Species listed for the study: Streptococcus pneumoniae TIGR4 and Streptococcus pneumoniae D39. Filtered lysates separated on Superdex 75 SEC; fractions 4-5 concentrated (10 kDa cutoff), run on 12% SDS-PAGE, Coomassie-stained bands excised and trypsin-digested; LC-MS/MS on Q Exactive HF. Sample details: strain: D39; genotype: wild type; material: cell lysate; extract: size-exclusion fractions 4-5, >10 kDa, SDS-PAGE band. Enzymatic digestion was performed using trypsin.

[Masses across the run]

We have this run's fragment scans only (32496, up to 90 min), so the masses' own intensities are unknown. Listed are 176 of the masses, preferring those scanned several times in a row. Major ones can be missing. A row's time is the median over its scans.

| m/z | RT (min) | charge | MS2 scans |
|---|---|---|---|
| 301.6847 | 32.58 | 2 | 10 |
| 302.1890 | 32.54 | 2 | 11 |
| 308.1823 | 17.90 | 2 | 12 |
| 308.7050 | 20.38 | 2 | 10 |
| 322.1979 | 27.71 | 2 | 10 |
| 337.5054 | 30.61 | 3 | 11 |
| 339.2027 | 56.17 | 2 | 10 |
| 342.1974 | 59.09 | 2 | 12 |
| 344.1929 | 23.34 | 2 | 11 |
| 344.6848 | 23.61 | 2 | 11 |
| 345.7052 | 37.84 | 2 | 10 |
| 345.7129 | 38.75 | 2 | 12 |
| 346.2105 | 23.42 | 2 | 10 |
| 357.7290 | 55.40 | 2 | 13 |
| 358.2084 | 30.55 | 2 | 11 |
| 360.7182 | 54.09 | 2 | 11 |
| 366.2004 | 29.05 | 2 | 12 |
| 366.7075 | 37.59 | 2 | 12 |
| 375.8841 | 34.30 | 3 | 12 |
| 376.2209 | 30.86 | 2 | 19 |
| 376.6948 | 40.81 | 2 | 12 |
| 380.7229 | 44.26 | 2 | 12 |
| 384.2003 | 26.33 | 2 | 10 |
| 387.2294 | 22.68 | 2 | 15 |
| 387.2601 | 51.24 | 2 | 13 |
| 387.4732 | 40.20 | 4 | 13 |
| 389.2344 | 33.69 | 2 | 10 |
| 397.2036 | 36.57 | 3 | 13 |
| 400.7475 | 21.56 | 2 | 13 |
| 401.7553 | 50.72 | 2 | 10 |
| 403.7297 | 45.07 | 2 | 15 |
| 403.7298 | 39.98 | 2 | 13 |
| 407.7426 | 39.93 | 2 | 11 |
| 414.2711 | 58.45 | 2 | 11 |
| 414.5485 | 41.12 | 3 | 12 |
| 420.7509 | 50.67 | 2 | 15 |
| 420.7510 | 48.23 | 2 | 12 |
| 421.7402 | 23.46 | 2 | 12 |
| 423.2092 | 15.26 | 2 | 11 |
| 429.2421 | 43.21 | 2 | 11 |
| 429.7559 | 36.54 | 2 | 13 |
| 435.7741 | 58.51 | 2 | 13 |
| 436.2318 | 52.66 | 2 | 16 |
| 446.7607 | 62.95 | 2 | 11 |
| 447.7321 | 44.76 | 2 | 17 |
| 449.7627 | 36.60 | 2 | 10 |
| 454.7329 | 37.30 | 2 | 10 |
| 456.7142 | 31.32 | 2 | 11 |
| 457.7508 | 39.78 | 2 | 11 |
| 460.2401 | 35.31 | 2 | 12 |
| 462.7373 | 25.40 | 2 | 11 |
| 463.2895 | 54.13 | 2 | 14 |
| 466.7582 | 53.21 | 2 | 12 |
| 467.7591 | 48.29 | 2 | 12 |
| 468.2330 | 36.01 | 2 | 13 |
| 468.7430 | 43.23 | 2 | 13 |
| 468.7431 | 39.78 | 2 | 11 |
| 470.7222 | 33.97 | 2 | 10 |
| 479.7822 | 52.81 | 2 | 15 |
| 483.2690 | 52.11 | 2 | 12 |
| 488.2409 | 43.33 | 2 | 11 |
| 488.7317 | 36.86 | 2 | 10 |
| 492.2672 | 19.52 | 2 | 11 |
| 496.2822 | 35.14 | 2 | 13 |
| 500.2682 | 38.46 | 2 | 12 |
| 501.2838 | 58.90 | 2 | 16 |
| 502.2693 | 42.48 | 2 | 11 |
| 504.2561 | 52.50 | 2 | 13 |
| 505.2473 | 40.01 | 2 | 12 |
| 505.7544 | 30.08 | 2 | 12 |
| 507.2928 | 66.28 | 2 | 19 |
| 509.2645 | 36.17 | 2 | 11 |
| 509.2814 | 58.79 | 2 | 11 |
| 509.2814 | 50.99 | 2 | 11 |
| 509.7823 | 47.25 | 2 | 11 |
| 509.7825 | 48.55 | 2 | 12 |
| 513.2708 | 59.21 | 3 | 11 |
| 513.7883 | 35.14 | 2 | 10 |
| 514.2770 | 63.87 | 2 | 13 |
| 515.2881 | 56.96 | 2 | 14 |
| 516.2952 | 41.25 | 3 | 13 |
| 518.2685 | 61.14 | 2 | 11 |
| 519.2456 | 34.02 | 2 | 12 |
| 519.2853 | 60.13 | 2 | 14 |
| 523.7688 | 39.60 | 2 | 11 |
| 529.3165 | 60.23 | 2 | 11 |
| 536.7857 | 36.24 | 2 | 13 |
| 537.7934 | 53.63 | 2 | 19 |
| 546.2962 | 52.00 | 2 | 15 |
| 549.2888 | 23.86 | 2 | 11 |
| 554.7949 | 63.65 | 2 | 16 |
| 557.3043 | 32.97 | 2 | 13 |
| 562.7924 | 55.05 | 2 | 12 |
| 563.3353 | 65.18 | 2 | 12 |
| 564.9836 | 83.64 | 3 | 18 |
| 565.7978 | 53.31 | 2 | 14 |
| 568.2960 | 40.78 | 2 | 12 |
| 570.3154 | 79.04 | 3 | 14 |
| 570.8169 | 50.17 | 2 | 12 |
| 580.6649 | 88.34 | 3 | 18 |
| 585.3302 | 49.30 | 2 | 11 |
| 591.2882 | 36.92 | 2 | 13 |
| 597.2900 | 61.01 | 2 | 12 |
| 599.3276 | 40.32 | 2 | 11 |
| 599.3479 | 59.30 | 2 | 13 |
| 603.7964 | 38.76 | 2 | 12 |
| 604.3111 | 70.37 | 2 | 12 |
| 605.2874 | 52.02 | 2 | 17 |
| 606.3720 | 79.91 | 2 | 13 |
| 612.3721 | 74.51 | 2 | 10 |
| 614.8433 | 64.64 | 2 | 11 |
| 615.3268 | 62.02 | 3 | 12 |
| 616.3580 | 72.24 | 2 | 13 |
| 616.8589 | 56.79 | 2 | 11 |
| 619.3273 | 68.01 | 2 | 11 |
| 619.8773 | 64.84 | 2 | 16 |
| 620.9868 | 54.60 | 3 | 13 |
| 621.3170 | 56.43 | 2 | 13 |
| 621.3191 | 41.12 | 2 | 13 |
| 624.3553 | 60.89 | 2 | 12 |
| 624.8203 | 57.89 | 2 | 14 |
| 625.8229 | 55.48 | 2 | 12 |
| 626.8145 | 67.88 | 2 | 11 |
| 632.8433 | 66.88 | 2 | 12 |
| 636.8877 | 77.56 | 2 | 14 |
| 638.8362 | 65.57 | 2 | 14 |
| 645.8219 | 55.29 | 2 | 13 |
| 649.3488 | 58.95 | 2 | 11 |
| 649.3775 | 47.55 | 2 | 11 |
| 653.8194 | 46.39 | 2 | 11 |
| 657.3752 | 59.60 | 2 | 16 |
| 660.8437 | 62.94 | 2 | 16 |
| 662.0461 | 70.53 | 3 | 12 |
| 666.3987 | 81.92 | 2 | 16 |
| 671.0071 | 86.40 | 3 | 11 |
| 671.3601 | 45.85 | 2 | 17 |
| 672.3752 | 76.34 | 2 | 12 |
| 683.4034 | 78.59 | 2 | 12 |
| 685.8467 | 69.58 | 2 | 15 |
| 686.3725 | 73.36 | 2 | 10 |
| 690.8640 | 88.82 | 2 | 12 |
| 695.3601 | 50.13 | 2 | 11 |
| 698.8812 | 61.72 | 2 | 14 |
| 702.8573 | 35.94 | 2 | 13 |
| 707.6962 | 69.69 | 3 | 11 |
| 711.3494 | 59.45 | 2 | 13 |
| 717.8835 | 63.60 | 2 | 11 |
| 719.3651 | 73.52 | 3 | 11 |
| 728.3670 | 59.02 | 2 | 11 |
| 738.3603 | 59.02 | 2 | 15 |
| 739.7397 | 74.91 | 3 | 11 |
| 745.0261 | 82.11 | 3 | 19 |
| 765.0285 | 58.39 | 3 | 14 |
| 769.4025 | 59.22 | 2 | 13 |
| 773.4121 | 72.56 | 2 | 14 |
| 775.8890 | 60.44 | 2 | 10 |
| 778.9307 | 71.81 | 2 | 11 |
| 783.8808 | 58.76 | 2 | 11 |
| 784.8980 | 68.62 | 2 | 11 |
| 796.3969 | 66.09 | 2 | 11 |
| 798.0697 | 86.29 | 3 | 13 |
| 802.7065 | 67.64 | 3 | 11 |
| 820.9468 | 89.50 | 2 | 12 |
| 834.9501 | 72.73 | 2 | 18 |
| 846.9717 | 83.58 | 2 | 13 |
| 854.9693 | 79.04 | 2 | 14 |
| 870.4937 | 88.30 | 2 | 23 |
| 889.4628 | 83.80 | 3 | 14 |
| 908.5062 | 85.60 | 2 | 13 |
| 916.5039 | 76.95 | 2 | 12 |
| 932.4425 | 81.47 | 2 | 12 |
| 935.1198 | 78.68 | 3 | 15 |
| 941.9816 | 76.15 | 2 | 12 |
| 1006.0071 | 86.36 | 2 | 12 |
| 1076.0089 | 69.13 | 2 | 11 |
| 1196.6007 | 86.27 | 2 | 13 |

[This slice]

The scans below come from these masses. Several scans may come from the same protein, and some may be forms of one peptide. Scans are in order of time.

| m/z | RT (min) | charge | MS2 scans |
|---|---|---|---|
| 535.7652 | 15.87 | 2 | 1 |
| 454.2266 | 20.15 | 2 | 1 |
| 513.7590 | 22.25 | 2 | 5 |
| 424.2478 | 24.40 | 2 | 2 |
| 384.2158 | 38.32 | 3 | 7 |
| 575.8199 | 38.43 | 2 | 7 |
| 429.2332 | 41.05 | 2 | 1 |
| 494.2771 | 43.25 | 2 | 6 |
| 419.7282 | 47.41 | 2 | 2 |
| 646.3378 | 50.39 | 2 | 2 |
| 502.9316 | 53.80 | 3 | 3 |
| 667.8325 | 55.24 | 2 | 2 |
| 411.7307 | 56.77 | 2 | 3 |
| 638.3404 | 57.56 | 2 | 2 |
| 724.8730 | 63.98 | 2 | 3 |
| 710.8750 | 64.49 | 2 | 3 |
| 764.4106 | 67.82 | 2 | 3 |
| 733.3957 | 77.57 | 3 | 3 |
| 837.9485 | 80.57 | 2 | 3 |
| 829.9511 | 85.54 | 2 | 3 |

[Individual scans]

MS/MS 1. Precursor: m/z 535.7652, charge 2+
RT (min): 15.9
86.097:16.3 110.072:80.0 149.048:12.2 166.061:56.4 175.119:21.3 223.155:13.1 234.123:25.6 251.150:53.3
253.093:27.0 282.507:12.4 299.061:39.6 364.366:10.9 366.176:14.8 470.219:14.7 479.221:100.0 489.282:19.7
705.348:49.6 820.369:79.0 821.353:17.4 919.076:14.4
Best match: IHDSESQVR
Reliability: almost certain
Peak identities: [(175.119, "y1"), (489.282, "y4"), (705.348, "y6"), (820.369, "y7"), (479.221, "y8²⁺"), (251.150, "b2"), (366.176, "b3"), (470.219, "y8-H2O²⁺"), (223.155, "a2"), (253.093, "internal-HD"), (86.097, "imm. L/I"), (110.072, "imm. H")]

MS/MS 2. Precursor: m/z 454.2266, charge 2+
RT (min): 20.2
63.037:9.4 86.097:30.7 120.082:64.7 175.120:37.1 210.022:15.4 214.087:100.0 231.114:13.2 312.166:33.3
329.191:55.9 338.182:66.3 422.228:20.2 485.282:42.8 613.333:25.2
Best match: FM[Oxidation]QGVPGR
Reliability: almost certain
Peak identities: [(175.120, "y1"), (329.191, "y3"), (485.282, "y5"), (613.333, "y6"), (312.166, "y3-NH3"), (231.114, "b2-CH4SO"), (422.228, "prec-CH4SO²⁺"), (120.082, "imm. F")]

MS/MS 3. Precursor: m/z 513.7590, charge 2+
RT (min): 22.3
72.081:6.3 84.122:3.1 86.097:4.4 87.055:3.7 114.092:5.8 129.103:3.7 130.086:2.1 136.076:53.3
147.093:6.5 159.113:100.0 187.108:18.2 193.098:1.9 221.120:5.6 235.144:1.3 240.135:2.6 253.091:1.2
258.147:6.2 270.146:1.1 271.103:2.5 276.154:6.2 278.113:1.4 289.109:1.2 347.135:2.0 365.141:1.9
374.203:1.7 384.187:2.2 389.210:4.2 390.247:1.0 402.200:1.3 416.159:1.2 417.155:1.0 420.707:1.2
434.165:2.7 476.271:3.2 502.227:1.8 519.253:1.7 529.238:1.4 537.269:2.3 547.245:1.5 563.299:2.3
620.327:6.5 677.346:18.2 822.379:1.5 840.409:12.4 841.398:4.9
Best match: SVYGGSSIEK
Reliability: almost certain
Peak identities: [(276.154, "y2"), (476.271, "y4"), (563.299, "y5"), (620.327, "y6"), (677.346, "y7"), (840.409, "y8"), (420.707, "y8²⁺"), (187.108, "b2"), (129.103, "y1-H2O"), (130.086, "y1-NH3"), (258.147, "y2-H2O"), (159.113, "a2"), (278.113, "internal-YGG"), (72.081, "imm. V"), (86.097, "imm. L/I"), (136.076, "imm. Y")]

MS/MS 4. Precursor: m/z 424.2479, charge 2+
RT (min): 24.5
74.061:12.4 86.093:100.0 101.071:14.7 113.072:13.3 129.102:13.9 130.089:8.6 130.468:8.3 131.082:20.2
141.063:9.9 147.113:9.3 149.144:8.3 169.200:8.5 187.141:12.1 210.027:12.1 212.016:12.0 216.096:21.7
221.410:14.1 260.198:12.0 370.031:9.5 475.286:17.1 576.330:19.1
Best match: GTLTSQLK
Reliability: almost certain
Peak identities: [(147.113, "y1"), (260.198, "y2"), (475.286, "y4"), (576.330, "y5"), (129.102, "y1-H2O"), (130.089, "y1-NH3"), (131.082, "a2"), (74.061, "imm. T"), (101.071, "imm. Q")]

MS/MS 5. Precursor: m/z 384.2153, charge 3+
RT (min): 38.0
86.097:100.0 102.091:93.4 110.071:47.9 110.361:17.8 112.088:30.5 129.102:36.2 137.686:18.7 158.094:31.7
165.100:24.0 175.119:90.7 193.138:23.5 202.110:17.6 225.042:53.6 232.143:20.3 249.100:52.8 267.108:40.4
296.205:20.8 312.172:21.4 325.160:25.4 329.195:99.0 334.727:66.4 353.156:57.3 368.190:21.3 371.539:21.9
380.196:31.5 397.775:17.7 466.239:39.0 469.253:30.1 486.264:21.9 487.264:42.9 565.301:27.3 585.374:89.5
Best match: SGAHIVVGTPGR
Reliability: almost certain
Peak identities: [(175.119, "y1"), (232.143, "y2"), (329.195, "y3"), (165.100, "y3²⁺"), (487.264, "y5"), (353.156, "b4"), (466.239, "b5"), (565.301, "b6"), (158.094, "y1-NH3"), (312.172, "y3-NH3"), (469.253, "y5-H2O"), (325.160, "a4"), (86.097, "imm. L/I"), (110.071, "imm. H"), (112.088, "imm. R-NH3")]

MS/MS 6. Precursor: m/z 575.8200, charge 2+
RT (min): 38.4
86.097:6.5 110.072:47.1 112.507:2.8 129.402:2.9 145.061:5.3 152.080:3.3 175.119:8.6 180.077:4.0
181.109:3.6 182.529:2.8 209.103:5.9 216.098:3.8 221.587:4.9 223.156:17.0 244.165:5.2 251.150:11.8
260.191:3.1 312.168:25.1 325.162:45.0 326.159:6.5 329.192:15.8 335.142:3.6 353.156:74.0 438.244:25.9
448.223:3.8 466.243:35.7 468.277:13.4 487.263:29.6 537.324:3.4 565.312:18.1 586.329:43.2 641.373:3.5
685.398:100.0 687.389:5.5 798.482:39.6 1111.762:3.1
Same neutral mass as scan 5, at another charge and at about the same time. Shared peaks include scan 5's b4, b5, b6, y1, y3 and y5.
Best match: SGAHIVVGTPGR
Reliability: almost certain
Peak identities: [(175.119, "y1"), (329.192, "y3"), (487.263, "y5"), (586.329, "y6"), (685.398, "y7"), (798.482, "y8"), (468.277, "y9²⁺"), (145.061, "b2"), (216.098, "b3"), (353.156, "b4"), (466.243, "b5"), (565.312, "b6"), (312.168, "y3-NH3"), (335.142, "b4-H2O"), (325.162, "a4"), (438.244, "a5"), (181.109, "internal-AH-CO"), (209.103, "internal-AH"), (223.156, "internal-HI-CO"), (251.150, "internal-HI"), (86.097, "imm. L/I"), (110.072, "imm. H")]

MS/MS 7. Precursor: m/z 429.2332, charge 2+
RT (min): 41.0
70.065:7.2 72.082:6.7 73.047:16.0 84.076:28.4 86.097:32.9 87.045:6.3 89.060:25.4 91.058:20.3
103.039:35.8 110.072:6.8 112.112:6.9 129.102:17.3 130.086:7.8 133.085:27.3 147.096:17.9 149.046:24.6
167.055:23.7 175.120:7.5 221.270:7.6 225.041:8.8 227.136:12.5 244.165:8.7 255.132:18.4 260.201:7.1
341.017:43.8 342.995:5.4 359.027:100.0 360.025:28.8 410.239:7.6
Best match: unassigned

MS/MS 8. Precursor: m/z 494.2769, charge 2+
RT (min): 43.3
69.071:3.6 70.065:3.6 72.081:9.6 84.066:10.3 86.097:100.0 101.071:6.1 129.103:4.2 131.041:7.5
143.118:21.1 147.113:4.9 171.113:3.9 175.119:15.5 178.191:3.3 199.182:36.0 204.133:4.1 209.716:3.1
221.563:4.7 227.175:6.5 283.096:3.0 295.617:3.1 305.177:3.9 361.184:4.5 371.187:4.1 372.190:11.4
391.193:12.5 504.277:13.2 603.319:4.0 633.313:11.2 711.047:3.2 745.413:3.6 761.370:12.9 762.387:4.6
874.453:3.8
Best match: ILQEISER
Reliability: more likely than not
Not ruled out: ILQELSER, less likely
Peak identities under the best match: [(175.119, "y1"), (391.193, "y3"), (504.277, "y4"), (633.313, "y5"), (761.370, "y6"), (874.453, "y7"), (227.175, "b2"), (372.190, "y6-H2O²⁺"), (199.182, "a2"), (86.097, "imm. L/I"), (101.071, "imm. Q")]

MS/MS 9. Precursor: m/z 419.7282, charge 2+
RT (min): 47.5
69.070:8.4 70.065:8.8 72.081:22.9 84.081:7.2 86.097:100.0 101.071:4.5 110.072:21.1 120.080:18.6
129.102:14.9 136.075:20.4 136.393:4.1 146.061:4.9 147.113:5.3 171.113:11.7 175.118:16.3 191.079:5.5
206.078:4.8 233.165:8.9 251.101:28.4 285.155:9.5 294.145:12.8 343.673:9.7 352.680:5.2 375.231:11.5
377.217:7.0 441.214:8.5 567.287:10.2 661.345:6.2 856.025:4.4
Best match: IGVQFM[Oxidation]K
Reliability: highly likely
Peak identities: [(147.113, "y1"), (294.145, "y2"), (441.214, "y3"), (171.113, "b2"), (129.102, "y1-H2O"), (377.217, "y3-CH4SO"), (285.155, "internal-GVQ"), (72.081, "imm. V"), (84.081, "imm. K-NH3"), (86.097, "imm. L/I"), (101.071, "imm. Q"), (120.080, "imm. F")]

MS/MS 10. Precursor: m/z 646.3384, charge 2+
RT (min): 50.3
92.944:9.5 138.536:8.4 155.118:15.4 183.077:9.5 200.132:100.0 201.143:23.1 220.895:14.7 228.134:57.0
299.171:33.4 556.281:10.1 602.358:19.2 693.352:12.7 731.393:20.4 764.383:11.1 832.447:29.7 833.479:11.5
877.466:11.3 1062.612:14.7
Best match: AQM[Oxidation]LTEGIVASR
Reliability: highly likely
Peak identities: [(602.358, "y6"), (731.393, "y7"), (832.447, "y8"), (183.077, "b2-NH3")]

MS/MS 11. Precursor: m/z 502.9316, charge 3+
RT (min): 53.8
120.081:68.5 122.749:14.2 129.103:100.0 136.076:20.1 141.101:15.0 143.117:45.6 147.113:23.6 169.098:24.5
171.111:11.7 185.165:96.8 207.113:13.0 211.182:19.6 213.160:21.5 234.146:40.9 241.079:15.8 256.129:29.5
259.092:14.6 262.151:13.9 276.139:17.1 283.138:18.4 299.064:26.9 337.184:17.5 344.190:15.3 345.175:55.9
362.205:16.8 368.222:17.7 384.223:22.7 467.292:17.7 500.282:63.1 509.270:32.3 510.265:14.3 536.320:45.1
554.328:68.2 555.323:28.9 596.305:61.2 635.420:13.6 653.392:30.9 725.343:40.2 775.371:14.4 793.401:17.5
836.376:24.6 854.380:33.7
Best match: GLKPASVEESFQSK
Reliability: almost certain
Peak identities: [(147.113, "y1"), (234.146, "y2"), (362.205, "y3"), (509.270, "y4"), (596.305, "y5"), (725.343, "y6"), (854.380, "y7"), (171.111, "b2"), (467.292, "b5"), (554.328, "b6"), (653.392, "b7"), (129.103, "y1-H2O"), (344.190, "y3-H2O"), (345.175, "y3-NH3"), (836.376, "y7-H2O"), (141.101, "b3-H2O²⁺"), (536.320, "b6-H2O"), (143.117, "a2"), (169.098, "internal-PA"), (241.079, "internal-EE-H2O"), (256.129, "internal-PAS"), (259.092, "internal-EE"), (384.223, "internal-KPAS"), (120.081, "imm. F")]

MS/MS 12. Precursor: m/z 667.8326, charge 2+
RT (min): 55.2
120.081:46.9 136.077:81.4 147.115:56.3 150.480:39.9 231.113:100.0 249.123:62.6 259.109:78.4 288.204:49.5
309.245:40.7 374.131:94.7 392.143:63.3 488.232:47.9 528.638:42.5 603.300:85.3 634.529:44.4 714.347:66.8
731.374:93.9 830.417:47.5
Best match: EFDLVQAQQEK
Reliability: highly likely
Peak identities: [(147.115, "y1"), (603.300, "y5"), (731.374, "y6"), (392.143, "b3"), (259.109, "b2-H2O"), (374.131, "b3-H2O"), (714.347, "b6-H2O"), (249.123, "a2"), (120.081, "imm. F")]

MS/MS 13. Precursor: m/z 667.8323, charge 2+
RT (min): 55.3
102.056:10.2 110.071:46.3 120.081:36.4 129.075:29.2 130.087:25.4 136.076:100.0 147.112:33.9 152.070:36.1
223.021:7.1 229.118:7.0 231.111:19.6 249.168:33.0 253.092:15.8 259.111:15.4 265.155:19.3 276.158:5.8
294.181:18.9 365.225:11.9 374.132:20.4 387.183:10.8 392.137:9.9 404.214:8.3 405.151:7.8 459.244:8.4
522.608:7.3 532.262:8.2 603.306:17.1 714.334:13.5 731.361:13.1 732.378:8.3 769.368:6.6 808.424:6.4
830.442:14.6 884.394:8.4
Same precursor as scan 12 and at about the same time. Recurring here: that scan's b3, y1, y5 and y6.
Best match: EFDLVQAQQEK
Reliability: almost certain
Peak identities: [(147.112, "y1"), (276.158, "y2"), (404.214, "y3"), (532.262, "y4"), (603.306, "y5"), (731.361, "y6"), (830.442, "y7"), (392.137, "b3"), (130.087, "y1-NH3"), (387.183, "y3-NH3"), (259.111, "b2-H2O"), (374.132, "b3-H2O"), (714.334, "b6-H2O"), (102.056, "a1"), (120.081, "imm. F")]

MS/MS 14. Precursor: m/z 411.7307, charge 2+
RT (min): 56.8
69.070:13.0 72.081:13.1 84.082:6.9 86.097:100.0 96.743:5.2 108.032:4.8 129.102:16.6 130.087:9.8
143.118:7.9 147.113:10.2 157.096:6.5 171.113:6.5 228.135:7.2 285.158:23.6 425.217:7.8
Relative to scan 9, the neutral mass is about 16.00 Da lighter. The peaks in common include scan 9's b2 and y1. Shifted by that mass: scan 9's y3 to 425.217.
Best match: IGVQFMK
Reliability: more likely than not
Peak identities: [(147.113, "y1"), (425.217, "y3"), (171.113, "b2"), (129.102, "y1-H2O"), (130.087, "y1-NH3"), (143.118, "a2"), (157.096, "internal-GV"), (228.135, "internal-VQ"), (285.158, "internal-GVQ"), (72.081, "imm. V"), (84.082, "imm. K-NH3"), (86.097, "imm. L/I")]

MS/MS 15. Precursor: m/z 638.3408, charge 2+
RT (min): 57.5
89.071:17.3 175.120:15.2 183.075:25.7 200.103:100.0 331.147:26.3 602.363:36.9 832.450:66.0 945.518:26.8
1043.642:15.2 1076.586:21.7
Best match: AQMLTEGIVASR
Reliability: highly likely
Peak identities: [(175.120, "y1"), (602.363, "y6"), (832.450, "y8"), (945.518, "y9"), (1076.586, "y10"), (200.103, "b2"), (331.147, "b3"), (183.075, "b2-NH3")]

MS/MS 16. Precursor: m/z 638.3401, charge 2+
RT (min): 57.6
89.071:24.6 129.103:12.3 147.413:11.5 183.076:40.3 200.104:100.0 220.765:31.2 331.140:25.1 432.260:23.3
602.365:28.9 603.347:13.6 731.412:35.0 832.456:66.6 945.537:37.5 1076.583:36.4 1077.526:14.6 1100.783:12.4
Same precursor as scan 15 and at about the same time. The peaks in common include that scan's b2, b3, y6, y8, y9 and y10.
Best match: AQMLTEGIVASR
Reliability: almost certain
Peak identities: [(432.260, "y4"), (602.365, "y6"), (731.412, "y7"), (832.456, "y8"), (945.537, "y9"), (1076.583, "y10"), (200.104, "b2"), (331.140, "b3"), (183.076, "b2-NH3")]

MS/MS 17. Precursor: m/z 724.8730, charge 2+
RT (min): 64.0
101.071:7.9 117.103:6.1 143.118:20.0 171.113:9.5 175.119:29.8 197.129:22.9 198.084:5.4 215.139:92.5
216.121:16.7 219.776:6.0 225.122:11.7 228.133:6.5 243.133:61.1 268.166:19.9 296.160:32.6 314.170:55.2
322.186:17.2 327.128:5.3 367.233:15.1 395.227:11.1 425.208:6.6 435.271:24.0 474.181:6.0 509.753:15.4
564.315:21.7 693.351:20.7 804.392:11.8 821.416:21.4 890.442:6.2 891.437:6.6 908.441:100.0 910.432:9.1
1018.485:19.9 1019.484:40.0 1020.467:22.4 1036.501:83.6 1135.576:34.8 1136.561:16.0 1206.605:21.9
Best match: ELAVQSQEELFR
Reliability: almost certain
Peak identities: [(175.119, "y1"), (322.186, "y2"), (435.271, "y3"), (564.315, "y4"), (693.351, "y5"), (821.416, "y6"), (908.441, "y7"), (1036.501, "y8"), (1135.576, "y9"), (1206.605, "y10"), (243.133, "b2"), (314.170, "b3"), (804.392, "y6-NH3"), (890.442, "y7-H2O"), (1018.485, "y8-H2O"), (1019.484, "y8-NH3"), (509.753, "y8-H2O²⁺"), (225.122, "b2-H2O"), (296.160, "b3-H2O"), (395.227, "b4-H2O"), (215.139, "a2"), (143.118, "internal-AV-CO"), (171.113, "internal-AV"), (228.133, "internal-VQ"), (474.181, "internal-SQEE"), (101.071, "imm. Q")]

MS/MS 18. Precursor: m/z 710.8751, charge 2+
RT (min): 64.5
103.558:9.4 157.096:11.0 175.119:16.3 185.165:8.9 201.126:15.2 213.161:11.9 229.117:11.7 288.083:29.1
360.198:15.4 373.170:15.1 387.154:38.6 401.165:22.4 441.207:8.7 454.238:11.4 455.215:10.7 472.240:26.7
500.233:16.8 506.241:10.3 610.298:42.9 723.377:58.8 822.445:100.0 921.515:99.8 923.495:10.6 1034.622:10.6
Best match: VGDDIVVLSYGQR
Reliability: almost certain
Peak identities: [(175.119, "y1"), (360.198, "y3"), (610.298, "y5"), (723.377, "y6"), (822.445, "y7"), (921.515, "y8"), (157.096, "b2"), (387.154, "b4"), (500.233, "b5"), (506.241, "y4-NH3"), (472.240, "a5"), (185.165, "internal-IV-CO"), (213.161, "internal-IV"), (229.117, "internal-DI"), (288.083, "internal-GDD"), (401.165, "internal-GDDI")]

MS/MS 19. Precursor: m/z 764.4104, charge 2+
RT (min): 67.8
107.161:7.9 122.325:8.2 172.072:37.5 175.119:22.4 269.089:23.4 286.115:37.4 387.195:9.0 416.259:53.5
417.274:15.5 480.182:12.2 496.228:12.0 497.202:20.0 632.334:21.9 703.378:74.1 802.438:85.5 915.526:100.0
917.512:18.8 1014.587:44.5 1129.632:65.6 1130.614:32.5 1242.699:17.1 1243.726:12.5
Best match: NGNLDVLVATDVAAR
Reliability: almost certain
Peak identities: [(175.119, "y1"), (416.259, "y4"), (632.334, "y6"), (703.378, "y7"), (802.438, "y8"), (915.526, "y9"), (1014.587, "y10"), (1129.632, "y11"), (1242.699, "y12"), (172.072, "b2"), (286.115, "b3"), (269.089, "b3-NH3"), (497.202, "b5-NH3")]

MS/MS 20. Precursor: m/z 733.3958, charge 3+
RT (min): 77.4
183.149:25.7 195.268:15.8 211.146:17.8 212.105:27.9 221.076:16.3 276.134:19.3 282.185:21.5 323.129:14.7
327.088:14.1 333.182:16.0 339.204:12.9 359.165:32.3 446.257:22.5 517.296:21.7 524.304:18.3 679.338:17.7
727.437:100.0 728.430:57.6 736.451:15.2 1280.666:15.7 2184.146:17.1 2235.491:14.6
Best match: AGFVEASPIQEQTIPLALEGK
Reliability: highly likely
Peak identities: [(333.182, "y3"), (446.257, "y4"), (517.296, "y5"), (727.437, "y7"), (276.134, "b3"), (339.204, "internal-PIQ"), (524.304, "internal-PLALE")]

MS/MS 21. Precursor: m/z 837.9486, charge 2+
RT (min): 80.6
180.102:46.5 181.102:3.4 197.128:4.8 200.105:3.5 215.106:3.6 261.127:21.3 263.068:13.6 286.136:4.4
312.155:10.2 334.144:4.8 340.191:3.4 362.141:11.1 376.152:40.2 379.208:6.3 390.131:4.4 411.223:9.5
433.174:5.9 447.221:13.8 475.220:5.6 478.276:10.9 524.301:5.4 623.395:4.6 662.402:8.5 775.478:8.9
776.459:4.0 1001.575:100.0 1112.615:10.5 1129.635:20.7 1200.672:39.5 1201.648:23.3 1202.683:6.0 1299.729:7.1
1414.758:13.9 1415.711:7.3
Best match: LM[Oxidation]DVAQPELAIVFGR
Reliability: almost certain
Peak identities: [(379.208, "y3"), (478.276, "y4"), (662.402, "y6"), (775.478, "y7"), (1001.575, "y9"), (1129.635, "y10"), (1200.672, "y11"), (1299.729, "y12"), (1414.758, "y13"), (261.127, "b2"), (376.152, "b3"), (475.220, "b4"), (1112.615, "y10-NH3"), (197.128, "b2-CH4SO"), (312.155, "b3-CH4SO"), (411.223, "b4-CH4SO"), (263.068, "internal-M[Oxidation]D"), (433.174, "internal-M[Oxidation]DVA")]

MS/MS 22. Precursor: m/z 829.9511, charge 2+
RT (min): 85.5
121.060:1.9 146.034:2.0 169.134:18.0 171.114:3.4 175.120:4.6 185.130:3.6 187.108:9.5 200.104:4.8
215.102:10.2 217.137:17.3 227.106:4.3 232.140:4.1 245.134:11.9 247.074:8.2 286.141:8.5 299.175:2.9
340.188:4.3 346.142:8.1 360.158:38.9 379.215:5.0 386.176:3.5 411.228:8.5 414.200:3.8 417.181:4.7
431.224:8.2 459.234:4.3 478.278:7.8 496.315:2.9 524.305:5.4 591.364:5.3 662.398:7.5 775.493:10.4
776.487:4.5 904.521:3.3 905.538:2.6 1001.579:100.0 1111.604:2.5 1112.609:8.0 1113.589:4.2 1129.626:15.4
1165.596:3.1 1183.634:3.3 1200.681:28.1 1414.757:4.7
Compared with scan 21, the neutral mass is about 16.00 Da lighter. Shared peaks include that scan's y3, y4, y6, y7, y9, y10, y11 and y13. Moved by the same mass: scan 21's b2 to 245.134, b3 to 360.158, b4 to 459.234.
Best match: LMDVAQPELAIVFGR
Reliability: almost certain
Peak identities: [(175.120, "y1"), (232.140, "y2"), (379.215, "y3"), (478.278, "y4"), (591.364, "y5"), (662.398, "y6"), (775.493, "y7"), (904.521, "y8"), (1001.579, "y9"), (1129.626, "y10"), (1200.681, "y11"), (1414.757, "y13"), (245.134, "b2"), (360.158, "b3"), (459.234, "b4"), (1111.604, "y10-H2O"), (1112.609, "y10-NH3"), (1183.634, "y11-NH3"), (217.137, "a2"), (171.114, "internal-VA"), (185.130, "internal-LA"), (187.108, "internal-DV-CO"), (200.104, "internal-AQ"), (215.102, "internal-DV"), (247.074, "internal-MD"), (286.141, "internal-DVA"), (340.188, "internal-PEL"), (346.142, "internal-MDV"), (414.200, "internal-DVAQ"), (417.181, "internal-MDVA"), (524.305, "internal-PELAI")]

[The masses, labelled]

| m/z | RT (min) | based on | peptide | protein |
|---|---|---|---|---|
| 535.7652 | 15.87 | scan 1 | IHDSESQVR | mutS2 |
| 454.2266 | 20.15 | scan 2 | FM[Oxidation]QGVPGR | mutS2 |
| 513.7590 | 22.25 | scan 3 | SVYGGSSIEK | cshA |
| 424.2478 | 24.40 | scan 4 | GTLTSQLK | mutS2 |
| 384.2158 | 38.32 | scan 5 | SGAHIVVGTPGR | cshA |
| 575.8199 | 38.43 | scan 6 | SGAHIVVGTPGR | cshA |
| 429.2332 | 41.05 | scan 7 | unassigned | - |
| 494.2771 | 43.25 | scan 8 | ILQEISER (I or L uncertain) | mutS2 |
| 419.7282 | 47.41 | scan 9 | IGVQFM[Oxidation]K | cshA |
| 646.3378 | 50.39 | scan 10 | AQM[Oxidation]LTEGIVASR | mutS2 |
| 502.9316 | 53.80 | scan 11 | GLKPASVEESFQSK | cshA |
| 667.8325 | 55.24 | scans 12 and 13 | EFDLVQAQQEK | mutS2 |
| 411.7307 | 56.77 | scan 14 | IGVQFMK (uncertain) | cshA, if the peptide is right |
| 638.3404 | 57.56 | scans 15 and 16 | AQMLTEGIVASR | mutS2 |
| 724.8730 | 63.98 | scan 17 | ELAVQSQEELFR | cshA |
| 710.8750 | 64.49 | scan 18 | VGDDIVVLSYGQR | mutS2 |
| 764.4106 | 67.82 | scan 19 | NGNLDVLVATDVAAR | cshA |
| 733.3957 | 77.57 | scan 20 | AGFVEASPIQEQTIPLALEGK | cshA |
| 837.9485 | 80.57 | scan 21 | LM[Oxidation]DVAQPELAIVFGR | cshA |
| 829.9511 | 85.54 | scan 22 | LMDVAQPELAIVFGR | cshA |

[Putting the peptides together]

- Scans 1, 2, 4, 8, 10, 12, 13, 15, 16 and 18: 7 peptides of Endonuclease MutS2 (mutS2, Q04M67). These scans cover residues 158-166, 177-188, 246-253, 474-481, 631-651 and 670-680 of its 778 residues.
- Scans 3, 5, 6, 9, 11, 17, 19, 20, 21 and 22: 8 peptides of DEAD-box ATP-dependent RNA helicase CshA (cshA, P0A4D7). These scans cover residues 19-39, 80-91, 102-111, 118-129, 191-197, 233-247, 287-301 and 364-377 of its 524 residues. Scan 14 may belong here too.